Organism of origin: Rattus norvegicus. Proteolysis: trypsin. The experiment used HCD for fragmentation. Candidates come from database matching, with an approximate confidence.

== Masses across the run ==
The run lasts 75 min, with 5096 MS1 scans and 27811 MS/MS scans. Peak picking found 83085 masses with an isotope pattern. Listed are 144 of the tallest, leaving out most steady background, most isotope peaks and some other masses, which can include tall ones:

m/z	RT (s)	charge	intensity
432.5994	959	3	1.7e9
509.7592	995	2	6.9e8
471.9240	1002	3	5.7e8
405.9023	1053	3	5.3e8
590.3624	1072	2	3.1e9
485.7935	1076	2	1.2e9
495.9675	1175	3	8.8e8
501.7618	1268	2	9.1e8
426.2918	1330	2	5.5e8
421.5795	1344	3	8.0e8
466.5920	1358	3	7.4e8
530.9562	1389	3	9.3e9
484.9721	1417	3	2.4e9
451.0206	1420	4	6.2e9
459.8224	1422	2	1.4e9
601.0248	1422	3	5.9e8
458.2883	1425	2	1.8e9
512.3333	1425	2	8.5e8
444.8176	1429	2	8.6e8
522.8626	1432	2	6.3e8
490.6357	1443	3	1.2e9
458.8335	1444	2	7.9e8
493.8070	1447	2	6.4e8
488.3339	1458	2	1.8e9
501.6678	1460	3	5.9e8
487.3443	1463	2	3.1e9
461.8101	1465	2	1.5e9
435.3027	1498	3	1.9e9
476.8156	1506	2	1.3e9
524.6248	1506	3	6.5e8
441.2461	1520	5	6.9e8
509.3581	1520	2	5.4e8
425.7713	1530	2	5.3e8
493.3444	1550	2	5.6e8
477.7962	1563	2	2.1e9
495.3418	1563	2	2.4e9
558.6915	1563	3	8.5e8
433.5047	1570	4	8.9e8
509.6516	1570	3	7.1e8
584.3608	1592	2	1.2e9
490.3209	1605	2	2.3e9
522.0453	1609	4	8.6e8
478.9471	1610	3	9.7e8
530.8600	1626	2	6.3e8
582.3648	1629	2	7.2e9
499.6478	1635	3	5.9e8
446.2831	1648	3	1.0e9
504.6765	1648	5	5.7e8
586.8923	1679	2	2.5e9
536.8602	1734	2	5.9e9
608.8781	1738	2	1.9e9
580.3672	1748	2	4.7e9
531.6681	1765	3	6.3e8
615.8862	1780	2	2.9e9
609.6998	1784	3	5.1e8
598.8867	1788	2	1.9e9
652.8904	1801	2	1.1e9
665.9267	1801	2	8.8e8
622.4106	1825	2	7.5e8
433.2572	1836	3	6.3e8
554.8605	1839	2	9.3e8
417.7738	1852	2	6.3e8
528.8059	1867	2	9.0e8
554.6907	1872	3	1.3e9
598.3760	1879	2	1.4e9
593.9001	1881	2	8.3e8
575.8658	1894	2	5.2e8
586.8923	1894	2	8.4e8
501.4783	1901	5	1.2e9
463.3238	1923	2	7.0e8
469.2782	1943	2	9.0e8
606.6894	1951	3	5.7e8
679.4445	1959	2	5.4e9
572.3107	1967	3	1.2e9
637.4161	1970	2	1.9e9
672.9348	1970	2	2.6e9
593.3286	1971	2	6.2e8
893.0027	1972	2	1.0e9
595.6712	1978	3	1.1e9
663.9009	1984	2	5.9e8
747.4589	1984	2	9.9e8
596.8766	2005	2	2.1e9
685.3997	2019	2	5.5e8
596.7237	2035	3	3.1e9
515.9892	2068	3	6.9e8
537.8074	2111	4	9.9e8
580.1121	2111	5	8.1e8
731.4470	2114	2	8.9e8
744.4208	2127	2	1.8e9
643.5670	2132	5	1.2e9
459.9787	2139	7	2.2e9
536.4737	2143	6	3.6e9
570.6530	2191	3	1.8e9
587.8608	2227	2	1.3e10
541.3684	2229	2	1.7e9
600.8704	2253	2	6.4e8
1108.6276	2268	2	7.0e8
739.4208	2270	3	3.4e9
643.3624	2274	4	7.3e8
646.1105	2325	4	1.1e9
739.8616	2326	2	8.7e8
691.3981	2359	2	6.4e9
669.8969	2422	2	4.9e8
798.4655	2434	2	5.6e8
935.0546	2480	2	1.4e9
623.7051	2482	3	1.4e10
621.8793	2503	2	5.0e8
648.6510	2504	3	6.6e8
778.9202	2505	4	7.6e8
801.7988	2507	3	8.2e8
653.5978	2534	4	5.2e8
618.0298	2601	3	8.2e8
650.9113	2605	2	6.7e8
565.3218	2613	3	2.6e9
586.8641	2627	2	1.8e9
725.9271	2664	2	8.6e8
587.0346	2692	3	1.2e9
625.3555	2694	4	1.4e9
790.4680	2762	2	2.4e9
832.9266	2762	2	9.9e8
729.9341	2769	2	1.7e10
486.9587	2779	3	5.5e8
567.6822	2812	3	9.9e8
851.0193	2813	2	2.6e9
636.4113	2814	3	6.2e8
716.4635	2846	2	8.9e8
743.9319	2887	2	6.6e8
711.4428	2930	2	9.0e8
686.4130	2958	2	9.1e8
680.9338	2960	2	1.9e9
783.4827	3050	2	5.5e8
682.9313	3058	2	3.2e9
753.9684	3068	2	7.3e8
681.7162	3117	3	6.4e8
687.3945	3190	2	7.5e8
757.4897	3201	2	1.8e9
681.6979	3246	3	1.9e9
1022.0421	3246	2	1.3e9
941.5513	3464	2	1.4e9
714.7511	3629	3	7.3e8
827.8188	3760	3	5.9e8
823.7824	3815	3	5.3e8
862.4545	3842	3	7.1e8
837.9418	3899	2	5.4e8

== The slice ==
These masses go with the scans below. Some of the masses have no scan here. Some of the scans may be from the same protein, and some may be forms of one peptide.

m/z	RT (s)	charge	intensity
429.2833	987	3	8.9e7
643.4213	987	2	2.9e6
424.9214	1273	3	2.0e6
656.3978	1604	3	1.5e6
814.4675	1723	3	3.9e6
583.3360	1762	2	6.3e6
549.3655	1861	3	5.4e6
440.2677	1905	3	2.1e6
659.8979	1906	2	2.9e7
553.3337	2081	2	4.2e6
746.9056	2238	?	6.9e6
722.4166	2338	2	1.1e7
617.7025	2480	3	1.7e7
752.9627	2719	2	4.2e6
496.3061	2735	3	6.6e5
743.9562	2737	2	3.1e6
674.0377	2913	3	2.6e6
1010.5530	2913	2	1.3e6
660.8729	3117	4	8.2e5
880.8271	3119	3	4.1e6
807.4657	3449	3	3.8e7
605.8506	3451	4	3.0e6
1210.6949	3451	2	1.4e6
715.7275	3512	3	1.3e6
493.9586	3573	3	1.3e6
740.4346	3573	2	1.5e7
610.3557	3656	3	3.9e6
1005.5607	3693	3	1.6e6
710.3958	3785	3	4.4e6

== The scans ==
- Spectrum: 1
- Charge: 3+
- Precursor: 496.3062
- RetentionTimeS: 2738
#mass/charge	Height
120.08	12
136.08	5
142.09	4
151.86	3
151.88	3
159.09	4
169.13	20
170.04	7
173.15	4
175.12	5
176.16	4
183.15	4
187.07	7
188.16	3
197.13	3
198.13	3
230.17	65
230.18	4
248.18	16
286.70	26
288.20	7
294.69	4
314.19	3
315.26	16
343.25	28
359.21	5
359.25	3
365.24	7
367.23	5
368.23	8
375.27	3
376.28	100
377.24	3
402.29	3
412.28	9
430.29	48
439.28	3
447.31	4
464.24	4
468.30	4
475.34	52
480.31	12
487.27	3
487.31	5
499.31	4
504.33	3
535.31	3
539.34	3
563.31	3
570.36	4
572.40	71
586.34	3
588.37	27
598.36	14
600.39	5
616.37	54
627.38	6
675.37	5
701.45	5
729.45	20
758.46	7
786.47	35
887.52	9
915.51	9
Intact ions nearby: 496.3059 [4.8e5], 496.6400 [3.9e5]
Plausible peptides: {"(tmt)-ISWLGEPVK(tmt)": "99%"}
From: DNA (cytosine-5)-methyltransferase 1 (Dnmt1, Q9Z330)
Assignments:
159.09  imm. W
169.13  internal PV-CO
187.07  internal GE
197.13  internal PV
230.17  whole tag
286.70  y3++
315.26  a1
343.25  b1
359.25  y1-NH3
376.28  y1
402.29  a2
412.28  b2-H2O
430.29  b2
475.34  y2
572.40  y3
588.37  a3
598.36  b3-H2O
616.37  b3
701.45  a4
729.45  b4
758.46  y5
786.47  b5
887.52  a6
915.51  b6

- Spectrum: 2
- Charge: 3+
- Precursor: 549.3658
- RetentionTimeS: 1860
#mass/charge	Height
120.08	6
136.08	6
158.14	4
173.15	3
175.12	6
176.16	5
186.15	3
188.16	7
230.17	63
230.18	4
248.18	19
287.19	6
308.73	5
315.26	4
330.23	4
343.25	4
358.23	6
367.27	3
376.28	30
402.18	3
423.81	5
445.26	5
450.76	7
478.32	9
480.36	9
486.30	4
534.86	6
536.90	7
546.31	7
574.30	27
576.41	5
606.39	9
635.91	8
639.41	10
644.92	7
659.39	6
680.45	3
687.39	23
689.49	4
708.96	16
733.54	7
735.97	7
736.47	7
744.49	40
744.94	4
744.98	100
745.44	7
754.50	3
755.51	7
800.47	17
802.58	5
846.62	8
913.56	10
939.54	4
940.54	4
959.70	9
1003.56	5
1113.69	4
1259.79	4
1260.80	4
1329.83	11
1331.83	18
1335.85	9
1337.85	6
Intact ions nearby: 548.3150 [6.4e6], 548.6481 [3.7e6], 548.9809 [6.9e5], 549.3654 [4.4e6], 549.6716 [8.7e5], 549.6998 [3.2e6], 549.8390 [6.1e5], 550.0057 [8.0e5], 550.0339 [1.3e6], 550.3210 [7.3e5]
Plausible peptides: {"(tmt)-GASEILLK(tmt)K(tmt)": "50%", "(tmt)-GASEIILK(tmt)K(tmt)": "50%"}
The sequence fits with Ile and with Leu.
From: Plasma membrane calcium-transporting ATPase 1 (Atp2b1, P11505) (or a close relative)
Assignments, taking the likeliest candidate:
230.17  whole tag
287.19  b1
330.23  a2
358.23  b2
367.27  y2++
376.28  y1
423.81  y3++
445.26  b3
480.36  y4++
536.90  y5++
546.31  a4
574.30  b4
635.91  b8++
659.39  a5
680.45  y8++
687.39  b5
733.54  y2
800.47  b6
846.62  y3
913.56  b7
959.70  y4

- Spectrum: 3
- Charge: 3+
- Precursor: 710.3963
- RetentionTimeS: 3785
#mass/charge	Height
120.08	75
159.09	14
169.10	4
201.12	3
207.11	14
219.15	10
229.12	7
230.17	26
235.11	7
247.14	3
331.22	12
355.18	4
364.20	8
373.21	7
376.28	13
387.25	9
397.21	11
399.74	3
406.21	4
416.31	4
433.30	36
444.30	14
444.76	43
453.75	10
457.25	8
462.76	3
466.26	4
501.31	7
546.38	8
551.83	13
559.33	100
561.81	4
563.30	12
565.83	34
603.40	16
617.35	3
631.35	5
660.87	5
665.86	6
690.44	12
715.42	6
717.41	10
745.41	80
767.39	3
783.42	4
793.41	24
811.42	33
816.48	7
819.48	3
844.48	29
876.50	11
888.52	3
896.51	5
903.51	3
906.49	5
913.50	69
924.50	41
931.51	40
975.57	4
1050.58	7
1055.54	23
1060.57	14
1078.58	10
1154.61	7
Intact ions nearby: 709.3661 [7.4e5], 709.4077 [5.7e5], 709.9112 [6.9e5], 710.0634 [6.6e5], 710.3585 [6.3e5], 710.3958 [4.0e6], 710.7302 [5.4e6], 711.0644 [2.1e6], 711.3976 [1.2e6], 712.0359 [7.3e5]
Plausible peptides: {"(tmt)-GFEFTLMVVGESGLGK(tmt)": "99%"}
From: Septin-2 (Septin2, Q91Y81) (or a close relative)
Assignments:
120.08  imm. F
230.17  whole tag
376.28  y1
433.30  y2
546.38  y3
563.30  b3
603.40  y4
690.44  y5
783.42  a5
793.41  b5-H2O
811.42  b5
819.48  y6
876.50  y7
896.51  a6
906.49  b6-H2O
924.50  b6
975.57  y8
1055.54  b7
1154.61  b8

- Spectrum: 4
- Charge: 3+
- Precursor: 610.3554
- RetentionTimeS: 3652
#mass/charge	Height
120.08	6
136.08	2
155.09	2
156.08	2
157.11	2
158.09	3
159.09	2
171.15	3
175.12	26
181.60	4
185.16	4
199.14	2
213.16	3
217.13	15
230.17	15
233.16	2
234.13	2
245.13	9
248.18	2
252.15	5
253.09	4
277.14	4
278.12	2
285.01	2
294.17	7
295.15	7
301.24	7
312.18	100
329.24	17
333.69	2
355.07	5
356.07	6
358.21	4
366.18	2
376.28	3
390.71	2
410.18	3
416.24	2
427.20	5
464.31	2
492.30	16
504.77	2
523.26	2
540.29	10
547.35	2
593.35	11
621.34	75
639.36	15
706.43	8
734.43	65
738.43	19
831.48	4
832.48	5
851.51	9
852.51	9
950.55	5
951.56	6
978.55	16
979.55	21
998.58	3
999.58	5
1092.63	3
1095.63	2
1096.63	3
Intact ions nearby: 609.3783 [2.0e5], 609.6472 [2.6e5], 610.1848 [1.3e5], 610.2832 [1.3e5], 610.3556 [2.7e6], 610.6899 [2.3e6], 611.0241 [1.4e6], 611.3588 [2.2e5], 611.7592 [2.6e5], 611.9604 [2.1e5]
Plausible peptides: {"(tmt)-VYELPFIVVLDHR": "99%"}
From: Diacylglycerol lipase-beta (Daglb, P0C1S9)
Assignments:
120.08  imm. F
136.08  imm. Y
157.11  y1-H2O
158.09  y1-NH3
171.15  internal VV-CO
175.12  y1
185.16  internal IV-CO
199.14  internal VV
213.16  internal IV
217.13  internal PF-CO
230.17  whole tag
245.13  internal PF
253.09  internal DH
294.17  y2-H2O
295.15  y2-NH3
301.24  a1
312.18  y2
329.24  b1
358.21  internal LPF
366.18  internal LDH
410.18  y3-NH3
427.20  y3
464.31  a2
492.30  b2
523.26  y4-NH3
540.29  y4
593.35  a3
621.34  b3
639.36  y5
706.43  a4
734.43  b4
738.43  y6
831.48  b5
851.51  y7
852.51  y7 isotope
950.55  a6
978.55  b6
998.58  y8
1095.63  y9

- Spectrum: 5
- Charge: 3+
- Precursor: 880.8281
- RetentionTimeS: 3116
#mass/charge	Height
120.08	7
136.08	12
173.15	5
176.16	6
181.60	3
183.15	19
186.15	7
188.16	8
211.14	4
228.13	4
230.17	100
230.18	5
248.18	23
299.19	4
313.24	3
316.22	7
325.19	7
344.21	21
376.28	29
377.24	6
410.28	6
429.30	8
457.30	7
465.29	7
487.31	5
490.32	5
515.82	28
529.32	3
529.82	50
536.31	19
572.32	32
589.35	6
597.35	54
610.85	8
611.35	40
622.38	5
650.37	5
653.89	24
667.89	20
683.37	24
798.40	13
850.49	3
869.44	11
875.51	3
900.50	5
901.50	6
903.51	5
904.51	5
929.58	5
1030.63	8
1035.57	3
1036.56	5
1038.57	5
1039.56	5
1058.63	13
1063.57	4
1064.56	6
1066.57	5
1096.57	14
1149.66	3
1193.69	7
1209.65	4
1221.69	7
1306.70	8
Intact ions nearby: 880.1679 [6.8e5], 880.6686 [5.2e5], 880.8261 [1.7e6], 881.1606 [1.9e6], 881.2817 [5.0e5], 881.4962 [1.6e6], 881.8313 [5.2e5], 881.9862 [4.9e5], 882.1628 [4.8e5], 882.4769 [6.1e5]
Plausible peptides: {"(tmt)-NLDK(tmt)EYLPIGGLADFC(cam)K(tmt)": "99%"}
From: Aspartate aminotransferase, mitochondrial (Got2, P00507)
Assignments:
120.08  imm. F
136.08  imm. Y
183.15  internal LP-CO
211.14  internal LP
228.13  internal IGG
230.17  whole tag
316.22  a1
325.19  internal PIGG
344.21  b1
376.28  y1
429.30  a2
457.30  b2
465.29  b4++
487.31  internal K(tmt)E
529.82  b5++
536.31  y2
572.32  b3
611.35  b6++
650.37  internal K(tmt)EY
667.89  b7++
683.37  y3
798.40  y4
869.44  y5
929.58  b4
1030.63  a5
1058.63  b5
1096.57  y8
1193.69  a6
1209.65  y9
1221.69  b6
1306.70  y10

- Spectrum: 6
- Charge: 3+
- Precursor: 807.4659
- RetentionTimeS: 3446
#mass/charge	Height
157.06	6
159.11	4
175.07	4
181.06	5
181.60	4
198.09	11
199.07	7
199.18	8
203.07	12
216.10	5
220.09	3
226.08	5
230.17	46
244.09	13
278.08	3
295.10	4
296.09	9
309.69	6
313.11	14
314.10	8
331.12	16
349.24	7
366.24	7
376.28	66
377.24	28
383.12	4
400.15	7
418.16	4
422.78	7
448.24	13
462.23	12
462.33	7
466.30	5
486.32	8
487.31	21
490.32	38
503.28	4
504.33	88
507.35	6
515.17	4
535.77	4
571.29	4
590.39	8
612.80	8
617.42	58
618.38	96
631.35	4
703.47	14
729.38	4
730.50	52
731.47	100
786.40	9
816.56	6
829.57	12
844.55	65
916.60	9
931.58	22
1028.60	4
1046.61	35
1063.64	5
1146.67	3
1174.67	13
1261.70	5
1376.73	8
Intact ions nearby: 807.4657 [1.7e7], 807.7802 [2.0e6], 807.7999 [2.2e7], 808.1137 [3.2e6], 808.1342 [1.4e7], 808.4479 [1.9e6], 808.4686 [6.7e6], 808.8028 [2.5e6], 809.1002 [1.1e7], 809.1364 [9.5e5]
Plausible peptides: {"(tmt)-FIQLLSDQSDQSVLIQK(tmt)": "99%"}
From: Importin 7 (Predicted), isoform CRA_c (Ipo7, A6I801)
Assignments:
175.07  internal SD-CO
198.09  internal QS-H2O
203.07  internal SD
216.10  internal QS
230.17  whole tag
244.09  internal DQ
313.11  internal SDQ-H2O
331.12  internal SDQ
349.24  a1
376.28  y1
377.24  b1
418.16  internal SDQS
462.33  a2
486.32  y2-H2O
487.31  y2-NH3
490.32  b2
504.33  y2
590.39  a3
617.42  y3
618.38  b3
703.47  a4
730.50  y4
731.47  b4
816.56  a5
829.57  y5
844.55  b5
916.60  y6
931.58  b6
1028.60  b7-H2O
1046.61  b7
1146.67  a8
1174.67  b8
1261.70  b9
1376.73  b10

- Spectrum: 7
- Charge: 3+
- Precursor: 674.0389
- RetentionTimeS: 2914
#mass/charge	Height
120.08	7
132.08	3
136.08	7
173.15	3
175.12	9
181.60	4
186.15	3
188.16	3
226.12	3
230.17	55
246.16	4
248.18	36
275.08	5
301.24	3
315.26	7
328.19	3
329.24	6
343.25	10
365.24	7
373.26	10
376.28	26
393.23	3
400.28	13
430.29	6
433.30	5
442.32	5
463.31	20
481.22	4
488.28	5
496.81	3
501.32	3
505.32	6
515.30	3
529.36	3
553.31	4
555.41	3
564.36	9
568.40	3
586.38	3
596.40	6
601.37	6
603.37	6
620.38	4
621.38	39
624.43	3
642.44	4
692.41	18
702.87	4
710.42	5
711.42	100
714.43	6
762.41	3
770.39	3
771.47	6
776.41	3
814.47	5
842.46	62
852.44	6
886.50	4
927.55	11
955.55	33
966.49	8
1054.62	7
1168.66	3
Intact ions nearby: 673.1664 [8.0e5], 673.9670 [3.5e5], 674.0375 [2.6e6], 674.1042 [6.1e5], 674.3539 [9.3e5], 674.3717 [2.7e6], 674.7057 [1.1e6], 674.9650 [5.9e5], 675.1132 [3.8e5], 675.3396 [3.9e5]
Plausible peptides: {"(tmt)-LGPVDMLVNC(cam)AGTSK(tmt)": "99%"}
From: 3-dehydrosphinganine reductase (Kdsr, A0A8I6AMK1)
Assignments:
230.17  whole tag
275.08  internal NC(cam)
315.26  a1
343.25  b1
376.28  y1
400.28  b2
463.31  y2
564.36  y3
568.40  a4
596.40  b4
603.37  y4-H2O
621.38  y4
692.41  y5
711.42  b5
814.47  a6
842.46  b6
852.44  y6
927.55  a7
955.55  b7
966.49  y7
1054.62  b8
1168.66  b9

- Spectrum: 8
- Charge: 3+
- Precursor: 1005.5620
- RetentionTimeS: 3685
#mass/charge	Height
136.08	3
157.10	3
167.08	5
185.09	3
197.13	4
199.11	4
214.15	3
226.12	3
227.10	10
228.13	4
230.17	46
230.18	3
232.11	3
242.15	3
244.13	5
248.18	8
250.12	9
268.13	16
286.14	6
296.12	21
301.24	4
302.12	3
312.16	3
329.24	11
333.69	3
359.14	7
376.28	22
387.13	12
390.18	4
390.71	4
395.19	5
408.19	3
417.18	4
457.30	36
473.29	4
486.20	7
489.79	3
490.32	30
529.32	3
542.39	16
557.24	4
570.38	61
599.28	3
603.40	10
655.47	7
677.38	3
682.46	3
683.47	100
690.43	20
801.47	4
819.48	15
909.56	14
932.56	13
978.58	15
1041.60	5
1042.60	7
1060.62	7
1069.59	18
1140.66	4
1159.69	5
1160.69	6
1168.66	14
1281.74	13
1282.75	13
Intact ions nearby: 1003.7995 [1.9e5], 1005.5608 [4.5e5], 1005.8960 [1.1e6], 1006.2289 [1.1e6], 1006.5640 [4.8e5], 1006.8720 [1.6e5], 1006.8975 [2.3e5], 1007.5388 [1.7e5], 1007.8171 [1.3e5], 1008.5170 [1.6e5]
Plausible peptides: {"(tmt)-VQILPEC(cam)VLPSTMSAVQLESLNK(tmt)": "99%"}
From: Protein cereblon (Crbn, Q56AP7)
Assignments:
157.10  internal PS-CO
167.08  internal PS-H2O
185.09  internal PS
199.11  internal PE-CO
214.15  internal QI-CO
227.10  internal PE
228.13  internal VQ
230.17  whole tag
242.15  internal QI
268.13  internal PST-H2O
286.14  internal PST
301.24  a1
329.24  b1
376.28  y1
387.13  internal PEC(cam)
417.18  internal PSTM
457.30  b2
473.29  y2-NH3
486.20  internal PEC(cam)V
490.32  y2
542.39  a3
570.38  b3
599.28  internal PEC(cam)VL
603.40  y3
655.47  a4
683.47  b4
690.43  y4
801.47  y5-H2O
819.48  y5
909.56  b6
932.56  y6
1041.60  a7
1042.60  y7-H2O
1060.62  y7
1069.59  b7
1140.66  a8
1159.69  y8
1160.69  y8 isotope
1168.66  b8
1281.74  b9
1282.75  b9 isotope

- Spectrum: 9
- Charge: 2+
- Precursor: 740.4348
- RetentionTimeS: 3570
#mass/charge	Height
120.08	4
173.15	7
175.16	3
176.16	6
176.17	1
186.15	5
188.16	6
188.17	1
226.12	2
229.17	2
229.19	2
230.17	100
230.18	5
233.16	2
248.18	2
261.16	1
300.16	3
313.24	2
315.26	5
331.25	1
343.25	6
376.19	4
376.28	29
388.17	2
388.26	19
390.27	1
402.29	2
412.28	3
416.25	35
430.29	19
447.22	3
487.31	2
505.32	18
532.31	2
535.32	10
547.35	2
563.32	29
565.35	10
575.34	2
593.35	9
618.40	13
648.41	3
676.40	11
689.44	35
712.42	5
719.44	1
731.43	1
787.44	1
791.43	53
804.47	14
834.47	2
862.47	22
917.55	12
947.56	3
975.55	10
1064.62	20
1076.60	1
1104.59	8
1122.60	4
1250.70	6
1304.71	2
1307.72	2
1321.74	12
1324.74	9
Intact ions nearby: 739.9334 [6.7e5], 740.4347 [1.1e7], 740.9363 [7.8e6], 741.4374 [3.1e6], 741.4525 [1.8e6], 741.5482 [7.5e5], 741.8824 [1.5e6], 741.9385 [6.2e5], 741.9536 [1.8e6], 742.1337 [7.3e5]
Plausible peptides: {"(tmt)-WFLDALEK(tmt)": "99%"}
From: CDC16 cell division cycle 16 homolog (S. cerevisiae) (Cdc16, Q4V884)
Assignments:
120.08  imm. F
230.17  whole tag
233.16  internal FL-CO
261.16  internal FL
300.16  internal LDA
376.19  internal FLD
376.28  y1
388.26  a1
416.25  b1
447.22  internal FLDA
487.31  y2-H2O
505.32  y2
535.32  a2
563.32  b2
618.40  y3
648.41  a3
676.40  b3
689.44  y4
731.43  p-H2O++
787.44  y5-NH3
791.43  b4
804.47  y5
834.47  a5
862.47  b5
917.55  y6
947.56  a6
975.55  b6
1064.62  y7
1076.60  a7
1104.59  b7

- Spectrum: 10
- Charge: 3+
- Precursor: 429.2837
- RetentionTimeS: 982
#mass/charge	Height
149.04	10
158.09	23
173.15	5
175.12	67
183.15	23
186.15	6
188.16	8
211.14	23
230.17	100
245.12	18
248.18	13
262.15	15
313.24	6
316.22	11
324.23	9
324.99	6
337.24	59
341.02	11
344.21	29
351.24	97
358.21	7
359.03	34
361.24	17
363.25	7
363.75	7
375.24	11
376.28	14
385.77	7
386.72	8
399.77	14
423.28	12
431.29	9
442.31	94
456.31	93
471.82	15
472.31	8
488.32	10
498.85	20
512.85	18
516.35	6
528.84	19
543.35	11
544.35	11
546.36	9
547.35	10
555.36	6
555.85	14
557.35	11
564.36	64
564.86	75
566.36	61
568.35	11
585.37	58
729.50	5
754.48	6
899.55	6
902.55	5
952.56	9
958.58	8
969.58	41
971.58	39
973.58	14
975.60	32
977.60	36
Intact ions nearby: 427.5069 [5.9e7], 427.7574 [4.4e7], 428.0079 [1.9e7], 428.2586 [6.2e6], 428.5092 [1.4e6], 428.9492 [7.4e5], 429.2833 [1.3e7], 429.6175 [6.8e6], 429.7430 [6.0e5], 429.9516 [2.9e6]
Plausible peptides: {"(tmt)-NK(tmt)PLISR": "99%"}
From: Plasma membrane calcium-transporting ATPase 1 (Atp2b1, P11505) (or a close relative)
Assignments:
158.09  y1-NH3
175.12  y1
230.17  whole tag
245.12  y2-NH3
262.15  y2
316.22  a1
324.23  internal PLI
344.21  b1
351.24  b2++
358.21  y3-NH3
375.24  y3
399.77  b3++
423.28  p-H2O+++
456.31  b4++
471.82  y6++
488.32  y4
512.85  b5++
568.35  y5-NH3
585.37  y5

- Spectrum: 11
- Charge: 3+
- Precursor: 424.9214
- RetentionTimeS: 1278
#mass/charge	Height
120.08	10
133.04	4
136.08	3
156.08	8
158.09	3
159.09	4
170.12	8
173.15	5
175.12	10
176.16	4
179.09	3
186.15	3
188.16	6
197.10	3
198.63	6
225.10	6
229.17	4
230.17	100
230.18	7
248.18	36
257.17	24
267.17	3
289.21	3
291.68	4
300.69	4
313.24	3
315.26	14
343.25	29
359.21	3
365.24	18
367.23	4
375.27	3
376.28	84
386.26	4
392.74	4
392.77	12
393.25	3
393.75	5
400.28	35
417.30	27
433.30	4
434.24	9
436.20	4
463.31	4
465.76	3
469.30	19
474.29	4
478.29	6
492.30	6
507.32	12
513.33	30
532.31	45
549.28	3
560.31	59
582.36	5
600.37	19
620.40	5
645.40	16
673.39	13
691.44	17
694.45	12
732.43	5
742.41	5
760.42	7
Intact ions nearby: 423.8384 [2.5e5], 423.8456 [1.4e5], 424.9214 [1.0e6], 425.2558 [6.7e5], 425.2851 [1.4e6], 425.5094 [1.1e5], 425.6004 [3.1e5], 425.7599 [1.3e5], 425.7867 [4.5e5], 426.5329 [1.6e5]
Plausible peptides: {"(tmt)-LGC(cam)LSHK(tmt)": "98%"}
From: Regulator of G-protein signaling 8 (Rgs8, P49804)
Assignments:
133.04  imm. C(cam)
197.10  internal SH-CO
225.10  internal SH
230.17  whole tag
257.17  y2++
291.68  y3-H2O++
300.69  y3++
315.26  a1
343.25  b1
376.28  y1
400.28  b2
465.76  y6++
513.33  y2
532.31  a3
560.31  b3
582.36  y3-H2O
600.37  y3
645.40  a4
673.39  b4
732.43  a5
742.41  b5-H2O
760.42  b5

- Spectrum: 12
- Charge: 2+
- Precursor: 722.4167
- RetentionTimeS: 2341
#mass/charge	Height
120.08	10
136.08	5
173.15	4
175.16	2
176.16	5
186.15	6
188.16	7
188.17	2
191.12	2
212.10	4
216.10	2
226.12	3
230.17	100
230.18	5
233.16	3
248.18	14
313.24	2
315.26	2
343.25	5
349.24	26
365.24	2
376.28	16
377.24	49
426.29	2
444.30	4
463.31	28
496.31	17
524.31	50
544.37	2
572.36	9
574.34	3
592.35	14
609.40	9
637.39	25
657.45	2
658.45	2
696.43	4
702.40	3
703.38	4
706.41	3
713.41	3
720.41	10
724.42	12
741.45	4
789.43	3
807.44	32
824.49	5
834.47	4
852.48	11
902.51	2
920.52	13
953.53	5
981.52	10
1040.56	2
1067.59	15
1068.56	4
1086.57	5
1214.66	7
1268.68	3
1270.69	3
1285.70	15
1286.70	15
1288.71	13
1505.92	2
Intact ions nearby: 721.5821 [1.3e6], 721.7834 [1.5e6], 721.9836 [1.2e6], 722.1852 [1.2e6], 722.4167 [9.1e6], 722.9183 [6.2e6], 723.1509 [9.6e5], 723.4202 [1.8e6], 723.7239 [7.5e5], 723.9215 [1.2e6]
Plausible peptides: {"(tmt)-FFLSQESK(tmt)": "99%"}
From: Dedicator of cytokinesis protein 4 (Dock4, A0A8I5ZNR8)
Assignments:
120.08  imm. F
216.10  internal SQ
230.17  whole tag
349.24  a1
376.28  y1
377.24  b1
463.31  y2
496.31  a2
524.31  b2
574.34  y3-H2O
592.35  y3
609.40  a3
637.39  b3
696.43  a4
702.40  y4-H2O
703.38  y4-NH3
706.41  b4-H2O
713.41  p-H2O++
720.41  y4
724.42  b4
789.43  y5-H2O
807.44  y5
824.49  a5
834.47  b5-H2O
852.48  b5
902.51  y6-H2O
920.52  y6
953.53  a6
981.52  b6
1040.56  a7
1067.59  y7
1068.56  b7

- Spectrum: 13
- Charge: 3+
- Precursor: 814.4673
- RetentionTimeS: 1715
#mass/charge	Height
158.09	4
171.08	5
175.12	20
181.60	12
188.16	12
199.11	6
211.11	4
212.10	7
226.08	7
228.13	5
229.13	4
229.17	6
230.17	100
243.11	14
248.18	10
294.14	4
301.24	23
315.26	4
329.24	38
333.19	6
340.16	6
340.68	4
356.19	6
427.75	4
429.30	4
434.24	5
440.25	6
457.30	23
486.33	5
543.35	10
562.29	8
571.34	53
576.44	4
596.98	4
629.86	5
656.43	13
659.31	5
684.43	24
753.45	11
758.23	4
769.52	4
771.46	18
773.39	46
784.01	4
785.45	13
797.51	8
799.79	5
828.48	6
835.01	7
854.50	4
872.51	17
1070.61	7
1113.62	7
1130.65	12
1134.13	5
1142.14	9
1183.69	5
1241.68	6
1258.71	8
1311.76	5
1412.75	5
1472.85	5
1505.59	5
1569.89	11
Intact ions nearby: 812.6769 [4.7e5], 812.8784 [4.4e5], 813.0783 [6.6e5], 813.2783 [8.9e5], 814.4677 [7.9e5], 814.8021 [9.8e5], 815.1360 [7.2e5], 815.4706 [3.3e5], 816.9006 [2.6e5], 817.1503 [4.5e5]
Plausible peptides: {"(tmt)-VQNLSTPTLQK(tmt)PNQTSAR": "99%"}
From: Aquaporin-4 (Aqp4, A0A0G2K336)
Assignments:
158.09  y1-NH3
175.12  y1
199.11  internal TP
212.10  internal PN
228.13  internal NL
229.13  y2-NH3
230.17  whole tag
243.11  internal QN
301.24  a1
329.24  b1
333.19  y3
340.16  internal PNQ
356.19  internal QNL
429.30  a2
434.24  y4
440.25  internal PTLQ
457.30  b2
486.33  internal QK(tmt)
543.35  a3
562.29  y5
571.34  b3
629.86  y9++
656.43  a4
659.31  y6-NH3
684.43  b4
753.45  b5-H2O
771.46  b5
773.39  y7
785.45  y12++
797.51  internal PTLQK(tmt)
835.01  b11++
854.50  b6-H2O
872.51  b6
1070.61  b8
1113.62  y8-NH3
1130.65  y8
1134.13  b17++
1183.69  b9
1241.68  y9-NH3
1258.71  y9
1472.85  y11
1569.89  y12

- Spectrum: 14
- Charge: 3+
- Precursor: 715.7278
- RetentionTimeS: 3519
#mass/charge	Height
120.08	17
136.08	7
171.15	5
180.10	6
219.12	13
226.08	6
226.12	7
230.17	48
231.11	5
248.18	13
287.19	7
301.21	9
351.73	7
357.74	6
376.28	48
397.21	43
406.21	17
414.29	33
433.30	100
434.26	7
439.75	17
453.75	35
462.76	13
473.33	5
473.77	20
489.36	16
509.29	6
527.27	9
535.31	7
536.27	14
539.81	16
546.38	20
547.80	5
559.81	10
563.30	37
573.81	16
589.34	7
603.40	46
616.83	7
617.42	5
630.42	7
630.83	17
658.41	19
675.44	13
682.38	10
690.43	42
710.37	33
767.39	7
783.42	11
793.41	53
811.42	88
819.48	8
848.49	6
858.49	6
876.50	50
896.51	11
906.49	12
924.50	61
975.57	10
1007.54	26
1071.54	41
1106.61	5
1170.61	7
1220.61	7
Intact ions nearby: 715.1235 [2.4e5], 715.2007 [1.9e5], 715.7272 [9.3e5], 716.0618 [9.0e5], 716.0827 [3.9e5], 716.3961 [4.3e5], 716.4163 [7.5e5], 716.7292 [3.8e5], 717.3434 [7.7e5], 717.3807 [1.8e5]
Compared with scan 3, the neutral mass is about 15.99 Da heavier. Recurring here: scan 3's y1, y2, y3, y4, y5, y6, y7 and y8. Moved by the same mass: scan 3's b7 to 1071.54, b8 to 1170.61.
Plausible peptides: {"(tmt)-GFEFTLM(ox)VVGESGLGK(tmt)": "99%"}
From: Septin-2 (Septin2, Q91Y81) (or a close relative)
Assignments:
120.08  imm. F
230.17  whole tag
287.19  b1
376.28  y1
433.30  y2
434.26  b2
535.31  a3
546.38  y3
563.30  b3
603.40  y4
682.38  a4
690.43  y5
710.37  b4
783.42  y13-NH3++
793.41  b5-H2O
811.42  b5
819.48  y6
858.49  y7-H2O
876.50  y7
896.51  a6
906.49  b6-H2O
924.50  b6
975.57  y8
1007.54  b7-CH4SO
1071.54  b7
1106.61  b8-CH4SO
1170.61  b8

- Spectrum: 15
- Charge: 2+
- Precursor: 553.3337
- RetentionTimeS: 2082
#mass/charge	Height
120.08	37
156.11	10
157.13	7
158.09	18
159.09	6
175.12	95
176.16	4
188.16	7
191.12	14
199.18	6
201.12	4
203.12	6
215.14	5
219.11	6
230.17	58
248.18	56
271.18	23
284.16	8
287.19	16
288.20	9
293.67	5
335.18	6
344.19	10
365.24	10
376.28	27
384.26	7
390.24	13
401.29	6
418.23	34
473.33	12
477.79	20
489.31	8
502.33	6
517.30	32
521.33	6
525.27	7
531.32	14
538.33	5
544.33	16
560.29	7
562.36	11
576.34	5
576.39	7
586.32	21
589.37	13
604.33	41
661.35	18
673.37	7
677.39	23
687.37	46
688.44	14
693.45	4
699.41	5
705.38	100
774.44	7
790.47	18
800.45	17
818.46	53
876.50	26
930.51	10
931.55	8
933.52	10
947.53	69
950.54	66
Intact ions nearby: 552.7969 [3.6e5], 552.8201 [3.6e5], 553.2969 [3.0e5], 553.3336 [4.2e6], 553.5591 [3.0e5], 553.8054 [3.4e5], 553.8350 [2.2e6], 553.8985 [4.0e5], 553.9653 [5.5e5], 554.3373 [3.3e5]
Plausible peptides: {"(tmt)-GMVSTLLR": "99%"}
From: Mitochondrial basic amino acids transporter (Slc25a29, Q5HZE0)
Assignments:
158.09  y1-NH3
175.12  y1
215.14  internal TL
230.17  whole tag
271.18  y2-NH3
287.19  b1
288.20  y2
384.26  y3-NH3
390.24  a2
401.29  y3
418.23  b2
489.31  a3
502.33  y4
517.30  b3
544.33  p-H2O++
576.34  a4
586.32  b4-H2O
589.37  y5
604.33  b4
677.39  a5
687.37  b5-H2O
688.44  y6
705.38  b5
790.47  a6
800.45  b6-H2O
818.46  b6
931.55  b7

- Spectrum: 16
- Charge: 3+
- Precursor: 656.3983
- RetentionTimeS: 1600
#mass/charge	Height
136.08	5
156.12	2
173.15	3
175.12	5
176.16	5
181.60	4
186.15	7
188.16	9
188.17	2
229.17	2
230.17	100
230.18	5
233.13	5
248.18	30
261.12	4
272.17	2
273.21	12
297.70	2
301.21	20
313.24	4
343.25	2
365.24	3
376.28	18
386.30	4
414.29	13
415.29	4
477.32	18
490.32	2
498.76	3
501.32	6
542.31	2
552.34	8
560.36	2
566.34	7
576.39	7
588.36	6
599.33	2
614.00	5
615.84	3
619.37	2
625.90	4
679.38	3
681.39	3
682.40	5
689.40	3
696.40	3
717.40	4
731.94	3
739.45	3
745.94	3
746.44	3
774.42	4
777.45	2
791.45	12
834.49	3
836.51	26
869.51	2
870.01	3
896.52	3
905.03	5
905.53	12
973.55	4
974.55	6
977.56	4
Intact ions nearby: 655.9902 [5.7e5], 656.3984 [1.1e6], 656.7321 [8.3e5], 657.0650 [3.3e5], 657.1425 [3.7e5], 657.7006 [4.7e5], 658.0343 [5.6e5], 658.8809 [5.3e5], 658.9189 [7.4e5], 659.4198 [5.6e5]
Plausible peptides: {"(tmt)-ALSSEGK(tmt)PYVTK(tmt)": "99%"}
From: Spectrin alpha chain, non-erythrocytic 1 (Sptan1, P16086)
Assignments:
136.08  imm. Y
230.17  whole tag
273.21  a1
301.21  b1
376.28  y1
386.30  a2
414.29  b2
477.32  y2
501.32  b3
560.36  a4
566.34  b7++
576.39  y3
588.36  b4
625.90  y7++
689.40  a5
696.40  b9++
717.40  b5
739.45  y4
745.94  b10++
746.44  b10++ isotope
774.42  b6
777.45  y10++
836.51  y5

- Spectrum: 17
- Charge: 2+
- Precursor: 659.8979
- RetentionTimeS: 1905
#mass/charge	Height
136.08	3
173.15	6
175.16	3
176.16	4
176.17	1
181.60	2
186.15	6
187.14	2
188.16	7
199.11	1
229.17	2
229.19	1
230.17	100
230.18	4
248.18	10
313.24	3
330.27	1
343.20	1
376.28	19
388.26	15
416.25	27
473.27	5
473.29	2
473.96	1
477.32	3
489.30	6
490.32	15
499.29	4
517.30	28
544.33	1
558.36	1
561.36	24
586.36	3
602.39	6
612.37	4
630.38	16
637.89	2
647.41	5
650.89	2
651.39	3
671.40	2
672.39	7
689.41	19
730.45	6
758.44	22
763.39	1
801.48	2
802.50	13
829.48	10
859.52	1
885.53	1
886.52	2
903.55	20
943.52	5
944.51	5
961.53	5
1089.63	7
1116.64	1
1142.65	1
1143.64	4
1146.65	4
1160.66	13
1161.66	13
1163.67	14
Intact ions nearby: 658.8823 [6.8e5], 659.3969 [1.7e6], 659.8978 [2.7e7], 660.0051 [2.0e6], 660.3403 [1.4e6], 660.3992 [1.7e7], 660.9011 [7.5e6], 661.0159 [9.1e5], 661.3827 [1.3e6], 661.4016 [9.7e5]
Plausible peptides: {"(tmt)-WTLQANK(tmt)": "99%"}
From: Solute carrier family 15 member 2 (Slc15a2, Q63424)
Assignments:
230.17  whole tag
343.20  internal TLQ
376.28  y1
388.26  a1
416.25  b1
473.29  y2-NH3
489.30  a2
490.32  y2
499.29  b2-H2O
517.30  b2
544.33  y3-NH3
561.36  y3
602.39  a3
612.37  b3-H2O
630.38  b3
650.89  p-H2O++
651.39  p-NH3++
671.40  y4-H2O
672.39  y4-NH3
689.41  y4
730.45  a4
758.44  b4
801.48  a5
802.50  y5
829.48  b5
885.53  y6-H2O
886.52  y6-NH3
903.55  y6
943.52  b6

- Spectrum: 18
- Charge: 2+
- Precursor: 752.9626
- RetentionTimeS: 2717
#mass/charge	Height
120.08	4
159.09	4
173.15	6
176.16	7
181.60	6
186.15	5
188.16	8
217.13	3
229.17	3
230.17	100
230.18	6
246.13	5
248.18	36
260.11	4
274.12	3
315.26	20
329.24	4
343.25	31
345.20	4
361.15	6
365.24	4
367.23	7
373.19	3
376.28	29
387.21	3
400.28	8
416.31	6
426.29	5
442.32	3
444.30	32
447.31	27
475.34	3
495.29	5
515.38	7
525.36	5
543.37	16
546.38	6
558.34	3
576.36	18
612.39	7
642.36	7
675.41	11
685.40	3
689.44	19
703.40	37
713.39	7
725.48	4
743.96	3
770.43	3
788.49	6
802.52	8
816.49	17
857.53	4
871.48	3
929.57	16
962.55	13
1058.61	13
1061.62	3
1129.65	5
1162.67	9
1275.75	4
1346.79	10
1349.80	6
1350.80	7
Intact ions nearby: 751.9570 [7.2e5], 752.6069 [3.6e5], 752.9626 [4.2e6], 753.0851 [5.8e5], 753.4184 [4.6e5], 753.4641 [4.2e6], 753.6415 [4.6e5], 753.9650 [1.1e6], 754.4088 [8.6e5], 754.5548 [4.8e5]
Plausible peptides: {"(tmt)-LTVC(cam)ILEAK(tmt)": "99%"}
From: Synaptotagmin-2 (Syt2, P29101)
Assignments:
230.17  whole tag
246.13  internal C(cam)I-CO
260.11  internal VC(cam)
274.12  internal C(cam)I
315.26  a1
343.25  b1
361.15  internal TVC(cam)
373.19  internal VC(cam)I
376.28  y1
387.21  internal C(cam)IL
416.31  a2
426.29  b2-H2O
444.30  b2
447.31  y2
515.38  a3
525.36  b3-H2O
543.37  b3
558.34  y3-H2O
576.36  y3
675.41  a4
685.40  b4-H2O
689.44  y4
703.40  b4
743.96  p-H2O++
788.49  a5
802.52  y5
816.49  b5
929.57  b6
962.55  y6
1058.61  b7
1061.62  y7
1129.65  b8
1162.67  y8

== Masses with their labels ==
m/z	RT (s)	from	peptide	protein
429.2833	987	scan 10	(tmt)-NK(tmt)PLISR	Atp2b1 (or a close relative)
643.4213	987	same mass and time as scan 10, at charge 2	(tmt)-NK(tmt)PLISR	Atp2b1 (or a close relative)
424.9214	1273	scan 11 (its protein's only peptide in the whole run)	(tmt)-LGC(cam)LSHK(tmt)	Rgs8 (rests on one peptide)
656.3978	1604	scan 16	(tmt)-ALSSEGK(tmt)PYVTK(tmt)	Sptan1
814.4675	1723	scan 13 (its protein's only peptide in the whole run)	(tmt)-VQNLSTPTLQK(tmt)PNQTSAR	Aqp4 (rests on one peptide)
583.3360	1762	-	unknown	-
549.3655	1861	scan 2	(tmt)-GASEILLK(tmt)K(tmt) (I or L uncertain)	Atp2b1 (or a close relative)
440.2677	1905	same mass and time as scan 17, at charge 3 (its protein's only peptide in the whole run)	(tmt)-WTLQANK(tmt)	Slc15a2 (rests on one peptide)
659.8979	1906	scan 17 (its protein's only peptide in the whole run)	(tmt)-WTLQANK(tmt)	Slc15a2 (rests on one peptide)
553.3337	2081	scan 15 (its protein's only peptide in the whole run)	(tmt)-GMVSTLLR	Slc25a29 (rests on one peptide)
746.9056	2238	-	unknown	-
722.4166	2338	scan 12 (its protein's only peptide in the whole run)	(tmt)-FFLSQESK(tmt)	Dock4 (rests on one peptide)
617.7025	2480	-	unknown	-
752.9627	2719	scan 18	(tmt)-LTVC(cam)ILEAK(tmt)	Syt2
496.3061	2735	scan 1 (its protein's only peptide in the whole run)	(tmt)-ISWLGEPVK(tmt)	Dnmt1 (rests on one peptide)
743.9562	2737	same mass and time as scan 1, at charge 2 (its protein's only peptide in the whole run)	(tmt)-ISWLGEPVK(tmt)	Dnmt1 (rests on one peptide)
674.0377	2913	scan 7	(tmt)-LGPVDMLVNC(cam)AGTSK(tmt)	Kdsr
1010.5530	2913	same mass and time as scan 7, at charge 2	(tmt)-LGPVDMLVNC(cam)AGTSK(tmt)	Kdsr
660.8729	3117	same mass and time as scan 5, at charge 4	(tmt)-NLDK(tmt)EYLPIGGLADFC(cam)K(tmt)	Got2
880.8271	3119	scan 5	(tmt)-NLDK(tmt)EYLPIGGLADFC(cam)K(tmt)	Got2
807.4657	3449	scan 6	(tmt)-FIQLLSDQSDQSVLIQK(tmt)	Ipo7
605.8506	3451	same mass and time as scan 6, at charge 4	(tmt)-FIQLLSDQSDQSVLIQK(tmt)	Ipo7
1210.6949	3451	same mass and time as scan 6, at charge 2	(tmt)-FIQLLSDQSDQSVLIQK(tmt)	Ipo7
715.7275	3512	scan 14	(tmt)-GFEFTLM(ox)VVGESGLGK(tmt)	Septin2 (or a close relative)
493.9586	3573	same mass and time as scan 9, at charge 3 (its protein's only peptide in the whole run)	(tmt)-WFLDALEK(tmt)	Cdc16 (rests on one peptide)
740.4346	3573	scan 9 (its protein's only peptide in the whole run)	(tmt)-WFLDALEK(tmt)	Cdc16 (rests on one peptide)
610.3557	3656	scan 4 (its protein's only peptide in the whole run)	(tmt)-VYELPFIVVLDHR	Daglb (rests on one peptide)
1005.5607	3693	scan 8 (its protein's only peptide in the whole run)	(tmt)-VQILPEC(cam)VLPSTMSAVQLESLNK(tmt)	Crbn (rests on one peptide)
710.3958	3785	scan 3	(tmt)-GFEFTLMVVGESGLGK(tmt)	Septin2 (or a close relative)

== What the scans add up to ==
- Scans 2 and 10: 2 peptides of Plasma membrane calcium-transporting ATPase 1 (Atp2b1, P11505). These scans cover residues 602-610 and 920-926 of its 1220 residues. Each could also come from a close relative.